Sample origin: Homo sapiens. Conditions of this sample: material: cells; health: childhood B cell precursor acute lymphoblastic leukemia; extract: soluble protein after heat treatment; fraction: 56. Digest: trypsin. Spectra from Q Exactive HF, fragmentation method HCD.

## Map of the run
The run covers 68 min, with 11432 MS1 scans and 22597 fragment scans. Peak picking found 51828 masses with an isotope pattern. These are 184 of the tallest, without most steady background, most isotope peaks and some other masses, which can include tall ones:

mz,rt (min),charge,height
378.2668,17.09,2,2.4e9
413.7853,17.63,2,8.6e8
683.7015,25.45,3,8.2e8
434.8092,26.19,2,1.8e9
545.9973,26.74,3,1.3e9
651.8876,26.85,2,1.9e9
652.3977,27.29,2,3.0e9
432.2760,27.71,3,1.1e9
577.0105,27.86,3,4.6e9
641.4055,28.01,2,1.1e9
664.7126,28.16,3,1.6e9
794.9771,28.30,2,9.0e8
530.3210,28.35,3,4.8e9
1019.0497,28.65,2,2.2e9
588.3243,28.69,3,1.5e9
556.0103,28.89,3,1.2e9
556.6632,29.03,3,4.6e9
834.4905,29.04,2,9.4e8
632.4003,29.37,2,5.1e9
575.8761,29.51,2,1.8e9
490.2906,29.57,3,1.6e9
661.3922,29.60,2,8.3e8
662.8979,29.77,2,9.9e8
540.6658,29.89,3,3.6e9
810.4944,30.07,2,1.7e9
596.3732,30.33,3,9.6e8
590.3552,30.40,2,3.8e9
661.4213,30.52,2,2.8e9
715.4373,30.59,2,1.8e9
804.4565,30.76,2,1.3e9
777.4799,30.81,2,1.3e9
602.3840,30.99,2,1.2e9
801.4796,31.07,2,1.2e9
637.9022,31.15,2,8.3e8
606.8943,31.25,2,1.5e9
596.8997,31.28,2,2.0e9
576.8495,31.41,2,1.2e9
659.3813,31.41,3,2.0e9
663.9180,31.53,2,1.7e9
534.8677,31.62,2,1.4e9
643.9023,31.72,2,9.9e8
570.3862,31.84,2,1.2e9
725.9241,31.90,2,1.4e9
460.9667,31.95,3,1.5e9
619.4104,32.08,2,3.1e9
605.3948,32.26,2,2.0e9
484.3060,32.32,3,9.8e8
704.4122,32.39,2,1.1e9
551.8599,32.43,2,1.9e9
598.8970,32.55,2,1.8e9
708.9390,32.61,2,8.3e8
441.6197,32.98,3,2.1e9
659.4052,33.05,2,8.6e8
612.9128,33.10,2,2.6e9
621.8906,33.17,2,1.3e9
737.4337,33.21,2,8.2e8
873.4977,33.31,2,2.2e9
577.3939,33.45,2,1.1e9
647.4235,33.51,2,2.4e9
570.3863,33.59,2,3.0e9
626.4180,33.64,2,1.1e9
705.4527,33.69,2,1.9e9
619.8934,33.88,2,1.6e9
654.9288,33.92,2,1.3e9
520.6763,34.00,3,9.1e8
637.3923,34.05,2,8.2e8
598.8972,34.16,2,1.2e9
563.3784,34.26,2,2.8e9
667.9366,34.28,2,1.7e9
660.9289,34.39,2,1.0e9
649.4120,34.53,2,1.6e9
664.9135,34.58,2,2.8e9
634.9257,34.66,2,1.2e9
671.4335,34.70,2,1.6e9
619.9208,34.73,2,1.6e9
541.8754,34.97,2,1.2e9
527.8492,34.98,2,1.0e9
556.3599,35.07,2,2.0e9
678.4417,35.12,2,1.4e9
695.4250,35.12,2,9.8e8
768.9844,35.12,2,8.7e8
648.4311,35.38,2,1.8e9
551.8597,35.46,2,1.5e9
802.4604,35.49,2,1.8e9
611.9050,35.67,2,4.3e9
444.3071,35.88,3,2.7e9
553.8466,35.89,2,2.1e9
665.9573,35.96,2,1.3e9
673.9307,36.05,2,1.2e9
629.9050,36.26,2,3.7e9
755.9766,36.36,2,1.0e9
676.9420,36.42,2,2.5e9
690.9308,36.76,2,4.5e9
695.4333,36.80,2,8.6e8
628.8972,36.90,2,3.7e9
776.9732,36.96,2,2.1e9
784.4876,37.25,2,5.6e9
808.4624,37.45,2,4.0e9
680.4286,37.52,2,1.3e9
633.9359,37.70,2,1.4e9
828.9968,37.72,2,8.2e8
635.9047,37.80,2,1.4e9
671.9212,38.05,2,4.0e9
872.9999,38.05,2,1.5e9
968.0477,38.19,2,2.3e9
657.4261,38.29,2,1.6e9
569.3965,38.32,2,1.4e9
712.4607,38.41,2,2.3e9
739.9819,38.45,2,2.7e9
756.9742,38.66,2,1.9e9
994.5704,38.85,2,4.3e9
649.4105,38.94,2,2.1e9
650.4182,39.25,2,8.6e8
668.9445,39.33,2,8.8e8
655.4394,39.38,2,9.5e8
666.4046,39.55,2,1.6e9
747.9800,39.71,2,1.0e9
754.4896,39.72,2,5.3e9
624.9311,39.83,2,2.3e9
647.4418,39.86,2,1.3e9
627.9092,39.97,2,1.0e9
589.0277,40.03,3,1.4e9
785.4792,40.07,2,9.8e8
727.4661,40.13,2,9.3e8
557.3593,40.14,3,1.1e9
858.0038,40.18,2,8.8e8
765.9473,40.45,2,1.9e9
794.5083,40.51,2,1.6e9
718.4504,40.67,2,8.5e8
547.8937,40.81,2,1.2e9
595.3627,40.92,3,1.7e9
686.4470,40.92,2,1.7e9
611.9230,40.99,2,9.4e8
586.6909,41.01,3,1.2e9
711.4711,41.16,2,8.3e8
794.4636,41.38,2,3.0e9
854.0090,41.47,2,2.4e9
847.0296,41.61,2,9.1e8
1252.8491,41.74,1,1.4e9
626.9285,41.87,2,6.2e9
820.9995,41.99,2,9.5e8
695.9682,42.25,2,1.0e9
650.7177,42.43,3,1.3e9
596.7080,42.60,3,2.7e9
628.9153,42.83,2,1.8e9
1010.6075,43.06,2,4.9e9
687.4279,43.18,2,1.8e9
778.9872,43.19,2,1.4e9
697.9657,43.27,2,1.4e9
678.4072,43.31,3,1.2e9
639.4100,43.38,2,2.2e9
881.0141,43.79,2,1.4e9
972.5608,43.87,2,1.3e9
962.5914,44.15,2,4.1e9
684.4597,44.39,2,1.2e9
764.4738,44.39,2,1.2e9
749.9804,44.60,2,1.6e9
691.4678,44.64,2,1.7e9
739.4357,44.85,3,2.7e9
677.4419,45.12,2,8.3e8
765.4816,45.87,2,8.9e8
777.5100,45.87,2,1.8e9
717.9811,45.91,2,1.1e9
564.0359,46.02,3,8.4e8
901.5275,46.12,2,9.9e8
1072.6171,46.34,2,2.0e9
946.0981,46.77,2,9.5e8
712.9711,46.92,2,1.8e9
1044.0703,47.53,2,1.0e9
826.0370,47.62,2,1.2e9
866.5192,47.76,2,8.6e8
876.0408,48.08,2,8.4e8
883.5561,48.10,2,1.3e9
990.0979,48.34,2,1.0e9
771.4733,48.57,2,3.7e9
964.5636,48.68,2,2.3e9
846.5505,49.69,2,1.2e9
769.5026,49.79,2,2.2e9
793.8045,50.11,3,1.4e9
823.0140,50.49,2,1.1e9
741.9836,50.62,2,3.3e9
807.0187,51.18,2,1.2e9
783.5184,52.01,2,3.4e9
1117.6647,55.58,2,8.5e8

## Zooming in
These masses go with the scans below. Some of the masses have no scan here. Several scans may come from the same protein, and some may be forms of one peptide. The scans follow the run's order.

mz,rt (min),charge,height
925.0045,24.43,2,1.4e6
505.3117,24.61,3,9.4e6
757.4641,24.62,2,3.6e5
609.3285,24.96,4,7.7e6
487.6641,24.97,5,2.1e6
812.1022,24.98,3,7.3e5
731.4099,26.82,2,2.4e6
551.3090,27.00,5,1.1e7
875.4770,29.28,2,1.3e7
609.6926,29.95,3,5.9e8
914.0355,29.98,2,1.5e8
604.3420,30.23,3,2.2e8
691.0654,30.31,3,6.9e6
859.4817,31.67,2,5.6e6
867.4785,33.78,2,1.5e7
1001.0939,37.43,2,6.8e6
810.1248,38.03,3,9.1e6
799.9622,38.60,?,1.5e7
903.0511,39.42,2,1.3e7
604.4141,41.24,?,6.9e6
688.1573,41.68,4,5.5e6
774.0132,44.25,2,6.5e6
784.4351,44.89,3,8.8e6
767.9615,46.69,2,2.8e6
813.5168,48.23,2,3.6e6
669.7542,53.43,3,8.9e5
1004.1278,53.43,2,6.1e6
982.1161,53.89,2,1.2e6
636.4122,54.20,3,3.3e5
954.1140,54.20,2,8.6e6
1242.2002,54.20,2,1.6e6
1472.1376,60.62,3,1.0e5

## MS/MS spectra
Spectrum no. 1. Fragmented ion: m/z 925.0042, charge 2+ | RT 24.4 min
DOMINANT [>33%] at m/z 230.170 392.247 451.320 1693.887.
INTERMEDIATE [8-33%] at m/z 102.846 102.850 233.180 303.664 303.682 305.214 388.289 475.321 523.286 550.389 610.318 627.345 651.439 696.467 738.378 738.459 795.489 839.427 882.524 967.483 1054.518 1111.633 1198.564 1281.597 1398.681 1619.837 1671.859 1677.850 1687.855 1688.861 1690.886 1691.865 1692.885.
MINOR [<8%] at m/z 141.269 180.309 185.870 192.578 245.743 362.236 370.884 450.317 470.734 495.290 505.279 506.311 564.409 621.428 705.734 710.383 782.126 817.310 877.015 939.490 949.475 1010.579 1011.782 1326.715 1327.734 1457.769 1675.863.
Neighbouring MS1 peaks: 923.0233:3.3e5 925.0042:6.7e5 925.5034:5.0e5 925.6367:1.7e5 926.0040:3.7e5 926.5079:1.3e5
Candidates:
- (tmtpro)-SMSQTQSGSTVK(tmtpro), probability 0.99
Labelled peaks: cleaved tag = 305.214, b1 = 392.247, y1 = 451.320, a2 = 495.290, b2-H2O = 505.279, b2 = 523.286, y2 = 550.389, b3 = 610.318, y3 = 651.439, a4 = 710.383, b4 = 738.378, y4 = 738.459, y5 = 795.489, b5 = 839.427, y6 = 882.524, a6 = 939.490, b6-H2O = 949.475, b6 = 967.483, y7 = 1010.579, b7 = 1054.518, y8 = 1111.633, b9 = 1198.564, b10-H2O = 1281.597, y10 = 1326.715, b11 = 1398.681, y11 = 1457.769

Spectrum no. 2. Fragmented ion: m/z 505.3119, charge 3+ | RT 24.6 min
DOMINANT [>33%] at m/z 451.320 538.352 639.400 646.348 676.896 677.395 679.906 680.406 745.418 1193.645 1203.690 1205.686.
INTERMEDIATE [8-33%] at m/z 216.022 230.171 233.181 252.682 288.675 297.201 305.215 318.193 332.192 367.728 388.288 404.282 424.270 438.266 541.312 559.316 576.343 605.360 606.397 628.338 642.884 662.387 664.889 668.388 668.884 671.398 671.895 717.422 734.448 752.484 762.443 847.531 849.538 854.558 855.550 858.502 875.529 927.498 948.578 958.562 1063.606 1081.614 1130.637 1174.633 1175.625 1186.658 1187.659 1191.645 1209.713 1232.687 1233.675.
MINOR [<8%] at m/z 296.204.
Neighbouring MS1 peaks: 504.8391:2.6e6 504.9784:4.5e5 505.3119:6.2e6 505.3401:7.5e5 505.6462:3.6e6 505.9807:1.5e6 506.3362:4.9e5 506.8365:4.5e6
Candidates:
- (tmtpro)-RDSVLTSK(tmtpro), probability 0.99
Labelled peaks: b2++ = 288.675, cleaved tag = 305.215, b3++ = 332.192, b5++ = 438.266, y1 = 451.320, y2 = 538.352, b2-NH3 = 559.316, b2 = 576.343, y3 = 639.400, b3-NH3 = 646.348, a4 = 734.448, b4-NH3 = 745.418, y4 = 752.484, b4 = 762.443, a5 = 847.531, b5-NH3 = 858.502, b5 = 875.529, b6-H2O = 958.562, b7 = 1063.606

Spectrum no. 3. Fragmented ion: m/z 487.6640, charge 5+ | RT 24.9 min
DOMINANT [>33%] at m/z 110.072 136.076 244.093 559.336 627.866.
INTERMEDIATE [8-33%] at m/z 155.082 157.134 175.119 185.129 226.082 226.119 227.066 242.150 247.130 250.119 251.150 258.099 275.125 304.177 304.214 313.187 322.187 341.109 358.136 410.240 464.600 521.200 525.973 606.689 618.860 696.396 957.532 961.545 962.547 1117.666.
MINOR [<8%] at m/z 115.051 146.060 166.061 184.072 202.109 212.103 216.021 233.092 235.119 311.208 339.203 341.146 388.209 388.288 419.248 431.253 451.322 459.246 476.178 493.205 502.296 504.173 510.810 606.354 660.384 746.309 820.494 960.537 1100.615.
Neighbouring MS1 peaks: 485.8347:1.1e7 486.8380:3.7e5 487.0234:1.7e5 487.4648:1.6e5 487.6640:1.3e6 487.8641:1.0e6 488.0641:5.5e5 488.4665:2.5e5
Candidates:
- DQNYPGAIAIHHPNVAEK(tmtpro)R, probability 0.99
Labelled peaks: H immonium = 110.072, Y immonium = 136.076, internal-PG = 155.082, internal-AI-CO = 157.134, y1 = 175.119, internal-AI = 185.129, internal-PN = 212.103, b2-H2O = 226.082, internal-PGA = 226.119, b2-NH3 = 227.066, internal-HP = 235.119, internal-GAI = 242.150, b2 = 244.093, internal-HH-CO = 247.130, internal-IH = 251.150, internal-HH = 275.125, y2++ = 304.214, internal-GAIA = 313.187, internal-AIH = 322.187, internal-PGAI = 339.203, b3-NH3 = 341.109, b3 = 358.136, internal-IHH = 388.209, internal-PGAIA = 410.240, internal-AIHH = 459.246, y9+++ = 464.600, a4 = 493.205, y10+++ = 502.296, b4-NH3 = 504.173, y6++ = 510.810, b4 = 521.200, y11+++ = 525.973, y7++ = 559.336, y14+++ = 606.354, y14+++ 13C = 606.689, y8-H2O++ = 618.860, y8++ = 627.866, y9++ = 696.396, b7 = 746.309, y7 = 1117.666

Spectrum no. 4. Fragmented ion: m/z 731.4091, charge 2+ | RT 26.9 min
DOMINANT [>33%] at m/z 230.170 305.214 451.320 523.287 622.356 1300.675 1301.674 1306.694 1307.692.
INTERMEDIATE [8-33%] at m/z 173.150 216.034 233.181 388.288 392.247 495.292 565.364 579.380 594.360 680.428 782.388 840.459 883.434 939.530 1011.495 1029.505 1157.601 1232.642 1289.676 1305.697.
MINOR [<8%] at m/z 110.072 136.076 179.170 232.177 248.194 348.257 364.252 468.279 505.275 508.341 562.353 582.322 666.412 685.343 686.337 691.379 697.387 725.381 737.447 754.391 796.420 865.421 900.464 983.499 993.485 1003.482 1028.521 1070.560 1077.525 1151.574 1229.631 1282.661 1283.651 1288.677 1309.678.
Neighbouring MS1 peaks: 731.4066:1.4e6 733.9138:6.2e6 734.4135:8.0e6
Candidates:
- (tmtpro)-SMVC(cam)TQK(tmtpro), probability 0.99
Labelled peaks: cleaved tag = 305.214, a1 = 364.252, b1 = 392.247, y1 = 451.320, a2 = 495.292, b2-H2O = 505.275, b2 = 523.287, y2-NH3 = 562.353, y2 = 579.380, a3 = 594.360, b3 = 622.356, y3 = 680.428, a4 = 754.391, b4 = 782.388, y4 = 840.459, b5-H2O = 865.421, b5 = 883.434, y5 = 939.530, a6 = 983.499, b6-H2O = 993.485, b6 = 1011.495, y6 = 1070.560

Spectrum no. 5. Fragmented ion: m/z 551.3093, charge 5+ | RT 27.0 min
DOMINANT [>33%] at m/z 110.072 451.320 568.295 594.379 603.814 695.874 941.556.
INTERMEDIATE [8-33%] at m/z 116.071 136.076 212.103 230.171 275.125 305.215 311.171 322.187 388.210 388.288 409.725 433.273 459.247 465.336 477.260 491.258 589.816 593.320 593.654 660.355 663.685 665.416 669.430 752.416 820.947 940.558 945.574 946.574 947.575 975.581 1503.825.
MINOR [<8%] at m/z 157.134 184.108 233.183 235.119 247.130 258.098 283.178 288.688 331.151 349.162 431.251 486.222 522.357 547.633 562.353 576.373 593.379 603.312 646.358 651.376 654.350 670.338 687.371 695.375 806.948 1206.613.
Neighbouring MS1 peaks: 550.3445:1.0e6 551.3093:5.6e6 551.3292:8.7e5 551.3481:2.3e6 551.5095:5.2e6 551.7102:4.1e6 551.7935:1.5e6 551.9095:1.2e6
Candidates:
- (tmtpro)-RDQNYPGAIAIHHPNVAE(me)K(tmtpro), probability 0.90
Labelled peaks: H immonium = 110.072, Y immonium = 136.076, internal-PN-CO = 184.108, internal-PN = 212.103, internal-HP = 235.119, internal-HH-CO = 247.130, internal-HH = 275.125, y2-H2O++ = 288.688, cleaved tag = 305.215, internal-PNV = 311.171, internal-AIH = 322.187, internal-HPN = 349.162, internal-IHH = 388.210, b4++ = 409.725, y5-NH3++ = 431.251, y1 = 451.320, y18^5 = 459.247, internal-HHPN = 486.222, b5++ = 491.258, b12+++ = 547.633, b7++ = 568.295, y2-H2O = 576.373, b13+++ = 593.320, b13+++ 13C = 593.654, y2 = 594.379, b8++ = 603.814, b9++ = 660.355, b15+++ = 663.685, y3 = 665.416, b3-NH3 = 687.371, b10++ = 695.874, b11++ = 752.416, b12++ = 820.947, y6 = 975.581, b8 = 1206.613, b11 = 1503.825

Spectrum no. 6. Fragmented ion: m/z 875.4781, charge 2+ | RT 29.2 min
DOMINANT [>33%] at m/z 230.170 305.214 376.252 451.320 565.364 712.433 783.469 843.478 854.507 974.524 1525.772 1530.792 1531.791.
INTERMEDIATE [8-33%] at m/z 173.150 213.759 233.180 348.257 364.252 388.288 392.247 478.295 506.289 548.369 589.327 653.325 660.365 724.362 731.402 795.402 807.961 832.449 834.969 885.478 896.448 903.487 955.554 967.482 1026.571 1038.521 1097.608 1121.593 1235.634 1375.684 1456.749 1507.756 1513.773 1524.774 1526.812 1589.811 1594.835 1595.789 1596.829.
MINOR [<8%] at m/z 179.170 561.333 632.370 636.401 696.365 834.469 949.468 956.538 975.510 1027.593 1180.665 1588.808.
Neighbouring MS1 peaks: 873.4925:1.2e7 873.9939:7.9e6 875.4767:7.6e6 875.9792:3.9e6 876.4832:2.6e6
Candidates:
- (tmtpro)-SNM(ox)AATAAFNK(tmtpro), probability 0.99
Labelled peaks: cleaved tag = 305.214, a1 = 364.252, b1 = 392.247, y1 = 451.320, a2 = 478.295, b2 = 506.289, y2 = 565.364, b3-CH4SO = 589.327, b3 = 653.325, b4-CH4SO = 660.365, a4 = 696.365, y3 = 712.433, b4 = 724.362, b5-CH4SO = 731.402, y4 = 783.469, b5 = 795.402, b6-CH4SO = 832.449, prec-CH4SO++ = 843.478, y5 = 854.507, b6 = 896.448, b7-CH4SO = 903.487, b7-H2O = 949.468, y6 = 955.554, b7 = 967.482, b8-CH4SO = 974.524, b8 = 1038.521, b9-CH4SO = 1121.593, y9-CH4SO = 1180.665, b10-CH4SO = 1235.634

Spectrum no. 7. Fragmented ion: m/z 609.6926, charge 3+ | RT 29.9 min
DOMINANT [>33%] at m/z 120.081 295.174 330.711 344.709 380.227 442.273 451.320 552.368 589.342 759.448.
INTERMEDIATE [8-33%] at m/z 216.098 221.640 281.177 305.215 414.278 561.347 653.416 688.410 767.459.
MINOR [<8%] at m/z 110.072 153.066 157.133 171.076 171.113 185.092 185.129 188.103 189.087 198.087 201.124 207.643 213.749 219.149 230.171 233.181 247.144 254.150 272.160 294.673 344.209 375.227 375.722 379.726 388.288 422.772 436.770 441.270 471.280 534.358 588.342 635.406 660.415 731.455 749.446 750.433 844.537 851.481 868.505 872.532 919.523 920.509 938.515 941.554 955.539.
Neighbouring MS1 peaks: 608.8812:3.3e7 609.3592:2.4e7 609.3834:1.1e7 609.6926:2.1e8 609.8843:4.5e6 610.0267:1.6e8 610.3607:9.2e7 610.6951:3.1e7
Candidates:
- (tmtpro)-HFVALSTNTTK(tmtpro), probability 0.99
Labelled peaks: H immonium = 110.072, F immonium = 120.081, internal-AL-CO = 157.133, internal-ST-H2O = 171.076, internal-VA = 171.113, internal-AL = 185.129, internal-TN-CO = 188.103, internal-ST = 189.087, internal-TN-H2O = 198.087, internal-LS = 201.124, internal-TN = 216.098, internal-FV-CO = 219.149, b1++ = 221.640, internal-FV = 247.144, internal-ALS-H2O = 254.150, internal-ALS = 272.160, b2++ = 295.174, cleaved tag = 305.215, b3++ = 344.709, y4-H2O++ = 375.227, y4-NH3++ = 375.722, b4++ = 380.227, a1 = 414.278, b5++ = 436.770, b1 = 442.273, y1 = 451.320, b6-H2O++ = 471.280, y2-H2O = 534.358, y2 = 552.368, a2 = 561.347, b2 = 589.342, y3-H2O = 635.406, y3 = 653.416, a3 = 660.415, b3 = 688.410, a4 = 731.455, y4-H2O = 749.446, y4-NH3 = 750.433, b4 = 759.448, y4 = 767.459, a5 = 844.537, y5-NH3 = 851.481, y5 = 868.505, b5 = 872.532, y6-NH3 = 938.515, b6-H2O = 941.554, y6 = 955.539

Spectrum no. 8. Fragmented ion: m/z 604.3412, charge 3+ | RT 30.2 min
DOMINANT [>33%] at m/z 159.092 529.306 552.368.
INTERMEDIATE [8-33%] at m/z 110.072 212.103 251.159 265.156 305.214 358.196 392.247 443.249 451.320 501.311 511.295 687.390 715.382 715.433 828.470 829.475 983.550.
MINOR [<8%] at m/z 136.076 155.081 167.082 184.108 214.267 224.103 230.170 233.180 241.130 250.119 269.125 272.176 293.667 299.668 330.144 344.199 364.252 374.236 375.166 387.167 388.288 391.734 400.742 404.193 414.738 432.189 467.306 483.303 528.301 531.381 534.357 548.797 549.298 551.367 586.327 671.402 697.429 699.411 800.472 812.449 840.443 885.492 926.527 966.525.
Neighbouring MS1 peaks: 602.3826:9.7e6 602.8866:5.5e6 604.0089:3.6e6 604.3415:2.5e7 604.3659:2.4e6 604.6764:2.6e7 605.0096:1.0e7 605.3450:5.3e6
Candidates:
- (tmtpro)-SHWLGPNYTK(tmtpro), probability 0.99
Labelled peaks: H immonium = 110.072, Y immonium = 136.076, internal-GP = 155.081, W immonium = 159.092, internal-PN-CO = 184.108, internal-PN = 212.103, b2++ = 265.156, internal-GPN = 269.125, cleaved tag = 305.214, b3++ = 358.196, a1 = 364.252, internal-PNY = 375.166, b1 = 392.247, b4++ = 414.738, internal-GPNY = 432.189, b5++ = 443.249, y1 = 451.320, a2 = 501.311, b2-H2O = 511.295, b2 = 529.306, y2-H2O = 534.357, b7++ = 548.797, b7++ 13C = 549.298, y2 = 552.368, a3 = 687.390, b3 = 715.382, y3 = 715.433, a4 = 800.472, y4-NH3 = 812.449, b4 = 828.470, y4 = 829.475, b5 = 885.492, y5 = 926.527, y6-NH3 = 966.525, y6 = 983.550

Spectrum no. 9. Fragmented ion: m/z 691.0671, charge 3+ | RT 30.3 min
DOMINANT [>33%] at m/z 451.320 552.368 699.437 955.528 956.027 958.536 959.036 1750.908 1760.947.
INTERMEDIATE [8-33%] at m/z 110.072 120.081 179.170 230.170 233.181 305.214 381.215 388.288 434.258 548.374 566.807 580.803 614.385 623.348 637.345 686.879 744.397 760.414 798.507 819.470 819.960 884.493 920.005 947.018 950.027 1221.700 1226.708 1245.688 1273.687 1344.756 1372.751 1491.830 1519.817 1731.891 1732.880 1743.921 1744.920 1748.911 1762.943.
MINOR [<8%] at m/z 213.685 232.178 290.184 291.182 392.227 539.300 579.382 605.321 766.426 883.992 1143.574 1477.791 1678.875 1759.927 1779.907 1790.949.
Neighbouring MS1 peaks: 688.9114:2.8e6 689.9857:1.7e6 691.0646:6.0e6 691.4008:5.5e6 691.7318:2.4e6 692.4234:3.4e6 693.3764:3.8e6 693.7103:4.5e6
Candidates:
- (tmtpro)-EGNRPTNSIVFTK(tmtpro), probability 0.99
Labelled peaks: F immonium = 120.081, cleaved tag = 305.214, b4++ = 381.215, b1 = 434.258, y1 = 451.320, y2 = 552.368, b8++ = 580.803, b3 = 605.321, b9++ = 637.345, b10++ = 686.879, y3 = 699.437, b4-NH3 = 744.397, b11++ = 760.414, y4 = 798.507, y12++ = 819.470, b8-NH3 = 1143.574, a9 = 1245.688, b9 = 1273.687, a10 = 1344.756, b10 = 1372.751, a11 = 1491.830, b11 = 1519.817

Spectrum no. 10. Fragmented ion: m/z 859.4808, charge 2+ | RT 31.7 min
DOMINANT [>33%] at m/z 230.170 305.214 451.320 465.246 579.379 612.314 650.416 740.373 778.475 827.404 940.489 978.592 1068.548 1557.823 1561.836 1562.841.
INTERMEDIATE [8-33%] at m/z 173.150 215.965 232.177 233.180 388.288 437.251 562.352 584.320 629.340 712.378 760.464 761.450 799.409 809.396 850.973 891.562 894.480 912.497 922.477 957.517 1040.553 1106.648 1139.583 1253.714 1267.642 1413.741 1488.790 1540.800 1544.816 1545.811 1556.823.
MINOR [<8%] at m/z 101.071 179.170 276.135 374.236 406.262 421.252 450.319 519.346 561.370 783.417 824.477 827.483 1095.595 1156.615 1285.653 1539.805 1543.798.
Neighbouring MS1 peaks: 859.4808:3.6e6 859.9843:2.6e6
Candidates:
- (tmtpro)-C(cam)FQSIQAQK(tmtpro), probability 0.99
Labelled peaks: Q immonium = 101.071, internal-FQ = 276.135, cleaved tag = 305.214, a1 = 437.251, y1 = 451.320, b1 = 465.246, y2-H2O = 561.370, y2-NH3 = 562.352, y2 = 579.379, a2 = 584.320, b2 = 612.314, y3 = 650.416, a3 = 712.378, b3 = 740.373, y4-H2O = 760.464, y4-NH3 = 761.450, y4 = 778.475, a4 = 799.409, b4-H2O = 809.396, b4 = 827.404, prec-NH3++ = 850.973, y5 = 891.562, a5 = 912.497, b5-H2O = 922.477, b5 = 940.489, y6 = 978.592, a6 = 1040.553, b6 = 1068.548, y7 = 1106.648, b7 = 1139.583, y8 = 1253.714, b8 = 1267.642

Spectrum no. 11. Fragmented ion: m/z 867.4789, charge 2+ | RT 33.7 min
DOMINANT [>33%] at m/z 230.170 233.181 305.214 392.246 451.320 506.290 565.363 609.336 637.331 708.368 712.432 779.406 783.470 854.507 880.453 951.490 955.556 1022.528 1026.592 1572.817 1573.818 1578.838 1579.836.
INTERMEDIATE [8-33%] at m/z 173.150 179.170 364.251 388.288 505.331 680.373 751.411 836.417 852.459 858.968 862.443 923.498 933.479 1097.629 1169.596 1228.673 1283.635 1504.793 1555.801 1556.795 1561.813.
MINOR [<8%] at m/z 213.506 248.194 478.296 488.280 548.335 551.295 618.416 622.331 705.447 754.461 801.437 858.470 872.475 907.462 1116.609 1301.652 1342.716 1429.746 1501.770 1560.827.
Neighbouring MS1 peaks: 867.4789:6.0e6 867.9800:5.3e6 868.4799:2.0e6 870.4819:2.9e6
Relative to scan 6, the neutral mass is about 16.00 Da lighter. Recurring here: scan 6's b1, b2, y1, y2, y3, y4, y5 and y6. Moved by the same mass: that scan's b3 to 637.331, b4 to 708.368, b5 to 779.406, b6 to 880.453, b7 to 951.490.
Candidates:
- (tmtpro)-SNMAATAAFNK(tmtpro), probability 0.99
Labelled peaks: cleaved tag = 305.214, a1 = 364.251, b1 = 392.246, y1 = 451.320, a2 = 478.296, b2-H2O = 488.280, b2 = 506.290, y2-NH3 = 548.335, y2 = 565.363, a3 = 609.336, b3 = 637.331, a4 = 680.373, b4 = 708.368, y3 = 712.432, a5 = 751.411, b5 = 779.406, y4 = 783.470, a6 = 852.459, y5 = 854.507, prec-H2O++ = 858.470, prec-NH3++ = 858.968, b6-H2O = 862.443, b6 = 880.453, a7 = 923.498, b7-H2O = 933.479, b7 = 951.490, y6 = 955.556, b8 = 1022.528, y7 = 1026.592, y8 = 1097.629, b9 = 1169.596, y9 = 1228.673, b10 = 1283.635, y10 = 1342.716

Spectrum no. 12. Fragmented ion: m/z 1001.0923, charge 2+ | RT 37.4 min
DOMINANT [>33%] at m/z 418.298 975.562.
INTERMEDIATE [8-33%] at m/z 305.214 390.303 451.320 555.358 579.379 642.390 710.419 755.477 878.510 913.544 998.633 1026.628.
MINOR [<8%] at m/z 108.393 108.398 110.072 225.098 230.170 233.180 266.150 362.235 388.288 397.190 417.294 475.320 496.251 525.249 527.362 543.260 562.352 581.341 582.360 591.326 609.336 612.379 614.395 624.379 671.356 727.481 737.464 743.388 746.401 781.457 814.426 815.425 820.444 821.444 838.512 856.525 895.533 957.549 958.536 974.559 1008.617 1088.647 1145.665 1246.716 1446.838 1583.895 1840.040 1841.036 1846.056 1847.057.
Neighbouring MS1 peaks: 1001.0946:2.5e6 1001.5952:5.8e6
Candidates:
- (tmtpro)-IHSITGLPPAMQK(tmtpro), probability 0.99
Labelled peaks: H immonium = 110.072, internal-HS = 225.098, internal-PPA = 266.150, cleaved tag = 305.214, a1 = 390.303, internal-PPAM = 397.190, b1 = 418.298, y1 = 451.320, internal-PPAMQ = 525.249, a2 = 527.362, b2 = 555.358, y2 = 579.379, a3 = 614.395, b3-H2O = 624.379, b3 = 642.390, y3 = 710.419, a4 = 727.481, b4-H2O = 737.464, b4 = 755.477, y4 = 781.457, b5-H2O = 838.512, b5 = 856.525, y5 = 878.510, b6-H2O = 895.533, b6 = 913.544, y6-NH3 = 958.536, y6 = 975.562, a7 = 998.633, b7-H2O = 1008.617, b7 = 1026.628, y7 = 1088.647, y8 = 1145.665, y9 = 1246.716, y11 = 1446.838, y12 = 1583.895

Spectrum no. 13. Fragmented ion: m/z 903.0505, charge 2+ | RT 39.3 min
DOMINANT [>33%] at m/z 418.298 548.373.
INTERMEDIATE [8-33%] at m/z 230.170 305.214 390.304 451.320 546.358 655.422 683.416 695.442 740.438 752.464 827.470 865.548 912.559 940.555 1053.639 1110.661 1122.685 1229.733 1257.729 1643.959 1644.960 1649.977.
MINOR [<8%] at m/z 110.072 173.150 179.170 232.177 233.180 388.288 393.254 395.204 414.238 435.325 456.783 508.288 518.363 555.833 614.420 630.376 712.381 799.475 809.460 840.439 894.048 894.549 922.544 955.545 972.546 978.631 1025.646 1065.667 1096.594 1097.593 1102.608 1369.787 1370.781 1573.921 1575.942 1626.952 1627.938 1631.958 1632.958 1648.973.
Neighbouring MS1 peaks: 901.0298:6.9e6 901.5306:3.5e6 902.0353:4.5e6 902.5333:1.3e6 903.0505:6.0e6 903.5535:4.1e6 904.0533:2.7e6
Candidates:
- (tmtpro)-LQHGSILGFPK(tmtpro), probability 0.99
Labelled peaks: H immonium = 110.072, cleaved tag = 305.214, a1 = 390.304, internal-HGSI = 395.204, b5++ = 414.238, b1 = 418.298, y1 = 451.320, a2 = 518.363, b2 = 546.358, y2 = 548.373, b8++ = 555.833, y9++ = 630.376, a3 = 655.422, b3 = 683.416, y3 = 695.442, b4 = 740.438, y4 = 752.464, a5 = 799.475, b5-H2O = 809.460, b5 = 827.470, y5 = 865.548, prec-H2O++ = 894.048, prec-H2O++ 13C = 894.549, a6 = 912.559, b6-H2O = 922.544, b6 = 940.555, y6 = 978.631, a7 = 1025.646, b7 = 1053.639, y7 = 1065.667, b8 = 1110.661, y8 = 1122.685, a9 = 1229.733, b9 = 1257.729, y10-H2O = 1369.787, y10-NH3 = 1370.781

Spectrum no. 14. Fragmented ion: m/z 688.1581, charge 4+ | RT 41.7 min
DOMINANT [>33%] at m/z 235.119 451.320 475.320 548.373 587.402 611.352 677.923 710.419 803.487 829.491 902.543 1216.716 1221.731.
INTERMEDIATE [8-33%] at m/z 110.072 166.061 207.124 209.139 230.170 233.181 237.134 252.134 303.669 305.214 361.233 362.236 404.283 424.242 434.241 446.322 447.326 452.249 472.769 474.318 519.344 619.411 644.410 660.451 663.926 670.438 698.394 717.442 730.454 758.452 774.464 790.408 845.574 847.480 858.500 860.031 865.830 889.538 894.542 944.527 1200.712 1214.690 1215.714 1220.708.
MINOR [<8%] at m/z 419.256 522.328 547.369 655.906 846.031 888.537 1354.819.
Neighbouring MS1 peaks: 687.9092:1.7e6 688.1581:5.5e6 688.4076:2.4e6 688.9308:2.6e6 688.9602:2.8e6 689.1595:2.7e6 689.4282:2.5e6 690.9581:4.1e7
Candidates:
- (tmtpro)-VALEGLRPTIPPGISPHVC(cam)K(tmtpro), probability 0.99
Labelled peaks: H immonium = 110.072, internal-PPG = 252.134, cleaved tag = 305.214, b1 = 404.283, y4++ = 424.242, a2 = 447.326, y1 = 451.320, internal-PPGIS = 452.249, y5++ = 472.769, b2 = 475.320, b7++ = 522.328, y2 = 611.352, b10++ = 677.923, y10++ = 698.394, y3 = 710.419, b4 = 717.442, b5 = 774.464, b13++ = 803.487, y4 = 847.480, b14++ = 860.031, b15-H2O++ = 894.542, y5 = 944.527
Likely interfering peptide: (tmtpro)-GLPWAPK(tmtpro), 2+, precursor 688.93. Ions: y2 = 548.373, y3 = 619.411, b4 = 758.452, b5 = 829.491, y5 = 902.543

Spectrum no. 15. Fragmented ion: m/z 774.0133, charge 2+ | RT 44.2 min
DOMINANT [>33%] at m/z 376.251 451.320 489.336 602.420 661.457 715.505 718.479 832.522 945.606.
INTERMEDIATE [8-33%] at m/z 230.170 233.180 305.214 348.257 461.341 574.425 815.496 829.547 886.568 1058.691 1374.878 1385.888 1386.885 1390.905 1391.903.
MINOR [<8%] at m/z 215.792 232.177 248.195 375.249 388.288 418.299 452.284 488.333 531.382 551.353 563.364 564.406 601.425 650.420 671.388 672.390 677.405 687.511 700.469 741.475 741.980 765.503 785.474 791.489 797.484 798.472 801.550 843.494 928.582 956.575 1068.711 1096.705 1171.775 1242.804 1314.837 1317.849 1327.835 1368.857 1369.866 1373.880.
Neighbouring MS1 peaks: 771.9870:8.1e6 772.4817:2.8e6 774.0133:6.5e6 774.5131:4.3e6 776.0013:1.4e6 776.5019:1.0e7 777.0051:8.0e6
Candidates:
- (tmtpro)-ALIINGPIK(tmtpro), probability 0.99
Labelled peaks: cleaved tag = 305.214, a1 = 348.257, b1 = 376.251, y1 = 451.320, a2 = 461.341, b2 = 489.336, y2 = 564.406, a3 = 574.425, b3 = 602.420, y3 = 661.457, a4 = 687.511, y4-H2O = 700.469, b4 = 715.505, y4 = 718.479, prec-NH3++ = 765.503, a5 = 801.550, y5-NH3 = 815.496, b5 = 829.547, y5 = 832.522, b6 = 886.568, y6-NH3 = 928.582, y6 = 945.606, y7 = 1058.691, a8 = 1068.711, b8 = 1096.705, y8 = 1171.775

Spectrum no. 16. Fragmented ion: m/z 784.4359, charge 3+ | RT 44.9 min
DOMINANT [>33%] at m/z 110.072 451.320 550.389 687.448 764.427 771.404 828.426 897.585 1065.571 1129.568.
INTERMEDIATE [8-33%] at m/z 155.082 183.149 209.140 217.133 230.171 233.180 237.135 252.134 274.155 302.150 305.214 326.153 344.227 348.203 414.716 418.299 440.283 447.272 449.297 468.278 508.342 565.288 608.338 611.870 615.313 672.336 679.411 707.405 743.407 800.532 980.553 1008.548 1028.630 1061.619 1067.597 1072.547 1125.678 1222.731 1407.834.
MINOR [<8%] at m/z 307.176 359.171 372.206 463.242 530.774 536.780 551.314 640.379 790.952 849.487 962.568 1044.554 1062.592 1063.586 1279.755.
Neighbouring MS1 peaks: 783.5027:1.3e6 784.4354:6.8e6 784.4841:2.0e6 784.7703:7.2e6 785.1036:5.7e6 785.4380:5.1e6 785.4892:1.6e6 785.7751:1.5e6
Candidates:
- (tmtpro)-YM(ox)GVGPFGPPMPLHVK(tmtpro), probability 0.99
Labelled peaks: H immonium = 110.072, internal-GP = 155.082, internal-HV-CO = 209.140, internal-HV = 237.135, internal-GPP = 252.134, internal-GPF = 302.150, cleaved tag = 305.214, internal-PPM = 326.153, y3++ = 344.227, internal-PLH = 348.203, internal-GPFG = 359.171, a1 = 440.283, internal-PLHV = 447.272, y5++ = 449.297, y1 = 451.320, b1 = 468.278, y2 = 550.389, b2-CH4SO = 551.314, b3-CH4SO = 608.338, y8++ = 611.870, b2 = 615.313, y9++ = 640.379, b3 = 672.336, y3 = 687.448, b4-CH4SO = 707.405, a4 = 743.407, b5-CH4SO = 764.427, b4 = 771.404, y12++ = 790.952, y4 = 800.532, b5 = 828.426, y5 = 897.585, b7-CH4SO = 1008.548, y6 = 1028.630, a7 = 1044.554, b8-CH4SO = 1065.571, b7 = 1072.547, y7 = 1125.678, b8 = 1129.568, y8 = 1222.731, y9 = 1279.755

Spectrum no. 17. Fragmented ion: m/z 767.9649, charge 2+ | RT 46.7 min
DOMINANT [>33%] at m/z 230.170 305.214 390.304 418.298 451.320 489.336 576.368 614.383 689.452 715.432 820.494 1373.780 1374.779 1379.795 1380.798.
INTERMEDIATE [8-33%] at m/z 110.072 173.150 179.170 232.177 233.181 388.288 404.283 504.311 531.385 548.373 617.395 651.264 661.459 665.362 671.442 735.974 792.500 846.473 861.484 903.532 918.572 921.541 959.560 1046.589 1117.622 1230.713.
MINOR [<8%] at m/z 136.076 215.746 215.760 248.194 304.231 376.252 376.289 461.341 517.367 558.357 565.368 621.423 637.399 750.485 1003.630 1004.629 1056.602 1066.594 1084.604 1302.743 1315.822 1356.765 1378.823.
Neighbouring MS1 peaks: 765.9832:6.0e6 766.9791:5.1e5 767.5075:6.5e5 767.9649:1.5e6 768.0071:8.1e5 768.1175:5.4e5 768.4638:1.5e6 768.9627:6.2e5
Candidates:
- (tmtpro)-LASLMTYK(tmtpro), probability 0.99
Labelled peaks: Y immonium = 136.076, cleaved tag = 305.214, a1 = 390.304, b1 = 418.298, y1 = 451.320, a2 = 461.341, b2 = 489.336, a3 = 548.373, b3-H2O = 558.357, b3 = 576.368, y2 = 614.383, a4 = 661.459, b4-H2O = 671.442, b4 = 689.452, y3 = 715.432, a5 = 792.500, b5 = 820.494, y4 = 846.473, b6-H2O = 903.532, b6 = 921.541, y5 = 959.560, y6 = 1046.589, a7 = 1056.602, b7-H2O = 1066.594, b7 = 1084.604, y7 = 1117.622

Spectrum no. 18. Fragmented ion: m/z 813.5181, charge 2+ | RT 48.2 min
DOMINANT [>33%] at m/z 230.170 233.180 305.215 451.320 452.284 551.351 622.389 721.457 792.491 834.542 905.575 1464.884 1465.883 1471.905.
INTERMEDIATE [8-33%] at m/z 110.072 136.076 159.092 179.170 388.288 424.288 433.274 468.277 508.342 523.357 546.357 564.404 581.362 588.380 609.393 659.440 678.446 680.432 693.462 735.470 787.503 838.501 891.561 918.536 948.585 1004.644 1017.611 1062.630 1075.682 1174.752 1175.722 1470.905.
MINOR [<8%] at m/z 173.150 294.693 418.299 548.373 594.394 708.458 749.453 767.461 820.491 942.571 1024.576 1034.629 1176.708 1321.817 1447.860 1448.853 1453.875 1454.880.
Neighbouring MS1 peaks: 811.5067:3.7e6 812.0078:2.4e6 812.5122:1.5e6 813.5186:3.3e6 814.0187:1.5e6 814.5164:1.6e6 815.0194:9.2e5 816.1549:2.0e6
Candidates:
- (tmtpro)-FVAVLGGNIK(tmtpro), probability 0.99
Labelled peaks: cleaved tag = 305.215, a1 = 424.288, y1 = 451.320, b1 = 452.284, a2 = 523.357, b2 = 551.351, y2 = 564.404, a3 = 594.394, b3 = 622.389, y3 = 678.446, a4 = 693.462, b4 = 721.457, y4 = 735.470, y5 = 792.491, b5 = 834.542, b6 = 891.561, y6 = 905.575, b7 = 948.585, y7 = 1004.644, a8 = 1034.629, b8 = 1062.630, y8 = 1075.682, y9 = 1174.752, b9 = 1175.722
Likely interfering peptide: (tmtpro)-QLLQMVTGK(tmtpro), 2+, precursor 813.50. Ions: y2 = 508.342, b2 = 546.357, y3 = 609.393, b3 = 659.440, y4 = 708.458, b4 = 787.503, b5 = 918.536, b6 = 1017.611

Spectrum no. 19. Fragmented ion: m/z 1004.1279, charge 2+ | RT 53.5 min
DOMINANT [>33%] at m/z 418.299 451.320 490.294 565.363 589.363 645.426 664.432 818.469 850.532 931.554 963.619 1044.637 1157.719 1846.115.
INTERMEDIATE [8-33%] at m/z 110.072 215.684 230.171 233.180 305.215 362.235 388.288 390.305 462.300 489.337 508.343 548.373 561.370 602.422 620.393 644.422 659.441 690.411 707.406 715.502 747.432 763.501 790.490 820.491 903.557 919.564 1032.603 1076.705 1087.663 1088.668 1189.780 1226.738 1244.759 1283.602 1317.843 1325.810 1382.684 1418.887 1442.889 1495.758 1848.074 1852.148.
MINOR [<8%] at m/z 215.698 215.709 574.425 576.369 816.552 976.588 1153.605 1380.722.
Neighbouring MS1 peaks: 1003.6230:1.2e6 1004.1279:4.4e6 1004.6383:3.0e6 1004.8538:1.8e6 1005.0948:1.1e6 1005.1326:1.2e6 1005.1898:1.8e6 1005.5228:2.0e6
Candidates:
- (tmtpro)-GQVTGALLLSVVGGK(tmtpro), probability 0.99
Labelled peaks: cleaved tag = 305.215, b1 = 362.235, y1 = 451.320, a2 = 462.300, b2 = 490.294, y2 = 508.343, a3 = 561.370, y3 = 565.363, b3 = 589.363, y4 = 664.432, b4 = 690.411, b5 = 747.432, y5 = 763.501, b6 = 818.469, y6 = 850.532, a7 = 903.557, b7 = 931.554, y7 = 963.619, b8 = 1044.637, y8 = 1076.705, b9 = 1157.719, y9 = 1189.780, b10-H2O = 1226.738, b10 = 1244.759, y11 = 1317.843, b11-H2O = 1325.810, y12 = 1418.887, b12 = 1442.889

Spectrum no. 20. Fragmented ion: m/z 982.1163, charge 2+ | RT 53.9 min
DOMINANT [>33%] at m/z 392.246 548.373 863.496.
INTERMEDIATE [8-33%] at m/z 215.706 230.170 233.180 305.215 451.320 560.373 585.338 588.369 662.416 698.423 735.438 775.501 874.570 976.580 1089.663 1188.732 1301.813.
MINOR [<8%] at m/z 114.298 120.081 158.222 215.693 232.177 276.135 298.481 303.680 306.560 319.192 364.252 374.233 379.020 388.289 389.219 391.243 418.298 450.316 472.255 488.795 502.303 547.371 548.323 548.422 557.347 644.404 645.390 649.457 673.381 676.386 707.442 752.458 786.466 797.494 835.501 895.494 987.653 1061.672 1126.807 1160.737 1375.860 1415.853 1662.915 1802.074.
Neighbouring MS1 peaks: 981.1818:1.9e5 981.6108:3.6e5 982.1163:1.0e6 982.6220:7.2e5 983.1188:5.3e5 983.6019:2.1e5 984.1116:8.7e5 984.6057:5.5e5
Candidates:
- (tmtpro)-SPVFQLIVINPK(tmtpro), probability 0.99
Labelled peaks: F immonium = 120.081, internal-FQ = 276.135, cleaved tag = 305.215, a1 = 364.252, internal-FQL = 389.219, b1 = 392.246, y1 = 451.320, internal-PVFQ = 472.255, internal-FQLI = 502.303, y2 = 548.373, a3 = 560.373, internal-PVFQL = 585.338, b3 = 588.369, y3-H2O = 644.404, y3-NH3 = 645.390, y3 = 662.416, internal-PVFQLI = 698.423, a4 = 707.442, b4 = 735.438, y4 = 775.501, a5 = 835.501, b5 = 863.496, y5 = 874.570, b6 = 976.580, y6 = 987.653, a7 = 1061.672, b7 = 1089.663, a8 = 1160.737, b8 = 1188.732, b9 = 1301.813, y9 = 1375.860, b10 = 1415.853

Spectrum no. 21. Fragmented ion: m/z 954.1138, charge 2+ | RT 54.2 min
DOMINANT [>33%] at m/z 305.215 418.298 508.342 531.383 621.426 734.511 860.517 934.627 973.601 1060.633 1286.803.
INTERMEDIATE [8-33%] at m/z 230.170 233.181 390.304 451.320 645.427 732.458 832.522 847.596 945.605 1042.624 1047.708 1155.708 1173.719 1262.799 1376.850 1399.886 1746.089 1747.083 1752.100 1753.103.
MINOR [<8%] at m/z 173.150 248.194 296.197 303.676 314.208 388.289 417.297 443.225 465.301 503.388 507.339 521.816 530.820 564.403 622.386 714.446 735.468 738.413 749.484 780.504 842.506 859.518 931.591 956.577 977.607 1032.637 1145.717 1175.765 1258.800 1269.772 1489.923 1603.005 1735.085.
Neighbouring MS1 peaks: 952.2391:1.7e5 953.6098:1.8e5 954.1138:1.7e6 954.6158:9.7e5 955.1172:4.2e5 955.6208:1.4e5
Candidates:
- (tmtpro)-LINSQISLLIGK(tmtpro), probability 0.99
Labelled peaks: internal-ISL-H2O = 296.197, cleaved tag = 305.215, internal-ISL = 314.208, a1 = 390.304, b1 = 418.298, internal-INSQ = 443.225, y1 = 451.320, a2 = 503.388, y2 = 508.342, b2 = 531.383, y3 = 621.426, b3 = 645.427, b4-H2O = 714.446, b4 = 732.458, y4 = 734.511, a5 = 832.522, b5-H2O = 842.506, y5 = 847.596, b5 = 860.517, y6 = 934.627, prec-NH3++ = 945.605, b6-NH3 = 956.577, b6 = 973.601, a7 = 1032.637, b7-H2O = 1042.624, y7 = 1047.708, b7 = 1060.633, a8 = 1145.717, b8-H2O = 1155.708, b8 = 1173.719, y8 = 1175.765, a9 = 1258.800, y9 = 1262.799, b9-NH3 = 1269.772, b9 = 1286.803, y10 = 1376.850, b10 = 1399.886, y11 = 1489.923

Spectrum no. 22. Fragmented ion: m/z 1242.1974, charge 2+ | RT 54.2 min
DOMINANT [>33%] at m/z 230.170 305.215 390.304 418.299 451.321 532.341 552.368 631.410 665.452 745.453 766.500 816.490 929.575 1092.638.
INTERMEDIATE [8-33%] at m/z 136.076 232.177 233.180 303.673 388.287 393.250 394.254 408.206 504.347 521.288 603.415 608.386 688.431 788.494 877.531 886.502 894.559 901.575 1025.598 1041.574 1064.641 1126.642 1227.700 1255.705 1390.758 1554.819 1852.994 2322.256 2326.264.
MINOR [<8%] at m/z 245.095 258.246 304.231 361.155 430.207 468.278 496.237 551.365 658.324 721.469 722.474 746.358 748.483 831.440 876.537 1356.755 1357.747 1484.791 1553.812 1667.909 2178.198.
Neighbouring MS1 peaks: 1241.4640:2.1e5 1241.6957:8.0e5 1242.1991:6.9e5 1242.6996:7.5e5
Candidates:
- (tmtpro)-LNVGGALYYTTMQTLTK(tmtpro) at M+1, probability 0.99
Labelled peaks: Y immonium = 136.076, cleaved tag = 305.215, internal-TMQ = 361.155, a1 = 390.304, b1 = 418.299, y1 = 451.321, a2 = 504.347, b2 = 532.341, y2 = 552.368, a3 = 603.415, b3 = 631.410, y3 = 665.452, b4 = 688.431, b5 = 745.453, y4-H2O = 748.483, y4 = 766.500, a6 = 788.494, b6 = 816.490, y5-NH3 = 877.531, y5 = 894.559, a7 = 901.575, b7 = 929.575, y6 = 1025.598, a8 = 1064.641, b8 = 1092.638, y7 = 1126.642, y8 = 1227.700, b9 = 1255.705, b10 = 1356.755, b10 13C = 1357.747, y9 = 1390.758, y10 = 1553.812, y10 13C = 1554.819

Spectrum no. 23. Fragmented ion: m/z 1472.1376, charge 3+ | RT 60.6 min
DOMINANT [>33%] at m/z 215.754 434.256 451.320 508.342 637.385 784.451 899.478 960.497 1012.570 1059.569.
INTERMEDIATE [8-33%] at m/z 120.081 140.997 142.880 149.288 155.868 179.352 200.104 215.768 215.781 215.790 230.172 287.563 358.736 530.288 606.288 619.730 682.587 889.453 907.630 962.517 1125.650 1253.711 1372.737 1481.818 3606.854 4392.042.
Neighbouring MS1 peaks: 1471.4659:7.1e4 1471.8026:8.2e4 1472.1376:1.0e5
Candidates:
- (tmtpro)-EPQTEAVAQLAQELYNSGLLSTLVADLQLIDFEGK(tmtpro) at M+2, probability 0.80
- (tmtpro)-EPQTEAVAQ(deam)LAQELYNSGLLSTLVADLQLIDFEGK(tmtpro) at M+1, probability 0.05
A deamidated peptide is hard to tell from a heavier isotope of the unmodified one.
Labelled peaks (first sequence): F immonium = 120.081, internal-AQ = 200.104, b1 = 434.256, y1 = 451.320, y2 = 508.342, y3 = 637.385, y4 = 784.451, b5 = 889.453, y5 = 899.478, b6 = 960.497, y6 = 1012.570, b7 = 1059.569, y7 = 1125.650, y8 = 1253.711, y10 = 1481.818

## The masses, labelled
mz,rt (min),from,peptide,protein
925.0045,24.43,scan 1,(tmtpro)-SMSQTQSGSTVK(tmtpro),"Protease 1 (P15636) of Achromobacter lyticus, a contaminant"
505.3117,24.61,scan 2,(tmtpro)-RDSVLTSK(tmtpro),DNAJC8
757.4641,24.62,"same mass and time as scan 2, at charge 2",(tmtpro)-RDSVLTSK(tmtpro),DNAJC8
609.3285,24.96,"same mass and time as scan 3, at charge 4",DQNYPGAIAIHHPNVAEK(tmtpro)R,"Protease 1 (P15636) of Achromobacter lyticus, a contaminant"
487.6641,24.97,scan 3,DQNYPGAIAIHHPNVAEK(tmtpro)R,"Protease 1 (P15636) of Achromobacter lyticus, a contaminant"
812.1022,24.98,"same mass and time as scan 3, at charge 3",DQNYPGAIAIHHPNVAEK(tmtpro)R,"Protease 1 (P15636) of Achromobacter lyticus, a contaminant"
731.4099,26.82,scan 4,(tmtpro)-SMVC(cam)TQK(tmtpro),RAD50
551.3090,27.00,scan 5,(tmtpro)-RDQNYPGAIAIHHPNVAE(me)K(tmtpro),"Protease 1 (P15636) of Achromobacter lyticus, a contaminant"
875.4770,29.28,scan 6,(tmtpro)-SNM(ox)AATAAFNK(tmtpro),PIK3CD
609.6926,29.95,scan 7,(tmtpro)-HFVALSTNTTK(tmtpro),GPI
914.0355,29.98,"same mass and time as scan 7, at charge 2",(tmtpro)-HFVALSTNTTK(tmtpro),GPI
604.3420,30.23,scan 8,(tmtpro)-SHWLGPNYTK(tmtpro),AMPD2
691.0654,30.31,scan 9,(tmtpro)-EGNRPTNSIVFTK(tmtpro),GPI
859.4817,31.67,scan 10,(tmtpro)-C(cam)FQSIQAQK(tmtpro),BRCC3
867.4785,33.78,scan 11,(tmtpro)-SNMAATAAFNK(tmtpro),PIK3CD
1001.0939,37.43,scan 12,(tmtpro)-IHSITGLPPAMQK(tmtpro),UBFD1
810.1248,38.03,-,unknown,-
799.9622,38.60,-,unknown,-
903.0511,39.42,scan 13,(tmtpro)-LQHGSILGFPK(tmtpro),GLUD2 (or a close relative)
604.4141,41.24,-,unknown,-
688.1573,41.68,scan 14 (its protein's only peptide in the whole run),(tmtpro)-VALEGLRPTIPPGISPHVC(cam)K(tmtpro),ILK (rests on one peptide)
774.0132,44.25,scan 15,(tmtpro)-ALIINGPIK(tmtpro),AMPD2
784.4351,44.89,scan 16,(tmtpro)-YM(ox)GVGPFGPPMPLHVK(tmtpro),INPP5D
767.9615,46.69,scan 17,(tmtpro)-LASLMTYK(tmtpro),GLUD2 (or a close relative)
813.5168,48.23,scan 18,(tmtpro)-FVAVLGGNIK(tmtpro),DDX11 (or a close relative)
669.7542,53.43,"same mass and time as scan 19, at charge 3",(tmtpro)-GQVTGALLLSVVGGK(tmtpro),DDX11
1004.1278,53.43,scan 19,(tmtpro)-GQVTGALLLSVVGGK(tmtpro),DDX11
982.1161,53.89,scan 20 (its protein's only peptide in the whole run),(tmtpro)-SPVFQLIVINPK(tmtpro),PALB2 (rests on one peptide)
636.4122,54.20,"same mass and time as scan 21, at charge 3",(tmtpro)-LINSQISLLIGK(tmtpro),PIK3CD
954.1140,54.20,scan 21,(tmtpro)-LINSQISLLIGK(tmtpro),PIK3CD
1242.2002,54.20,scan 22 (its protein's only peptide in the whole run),(tmtpro)-LNVGGALYYTTMQTLTK(tmtpro) at M+1,KCTD10 (rests on one peptide)
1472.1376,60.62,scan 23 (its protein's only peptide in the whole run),(tmtpro)-EPQTEAVAQLAQELYNSGLLSTLVADLQLIDFEGK(tmtpro) at M+2 (uncertain),CAB39 (rests on one peptide)

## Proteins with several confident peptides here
- Scans 1, 3 and 5: 3 peptides of Protease 1 (P15636, Achromobacter lyticus), a common contaminant. These scans cover residues 300-311 and 342-361 of its 653 residues.
- Scans 6, 11 and 21: 2 peptides of Phosphatidylinositol 4,5-bisphosphate 3-kinase catalytic subunit delta isoform (PIK3CD, O00329). These scans cover residues 112-123 and 842-852 of its 1044 residues.
- Scans 7 and 9: 2 peptides of Glucose-6-phosphate isomerase (GPI, P06744). These scans cover residues 242-252 and 469-481 of its 558 residues.
- Scans 8 and 15: 2 peptides of AMP deaminase 2 (AMPD2, Q01433). These scans cover residues 310-318 and 759-768 of its 825 residues.
- Scans 13 and 17: 2 peptides of Glutamate dehydrogenase 2, mitochondrial (GLUD2, P49448). These scans cover residues 164-171 and 353-363 of its 558 residues. Each could also come from a close relative.
- Scans 18 and 19: 2 peptides of ATP-dependent DNA helicase DDX11 (DDX11, Q96FC9). These scans cover residues 451-460 and 764-778 of its 970 residues. 1 of the peptides could also come from a close relative.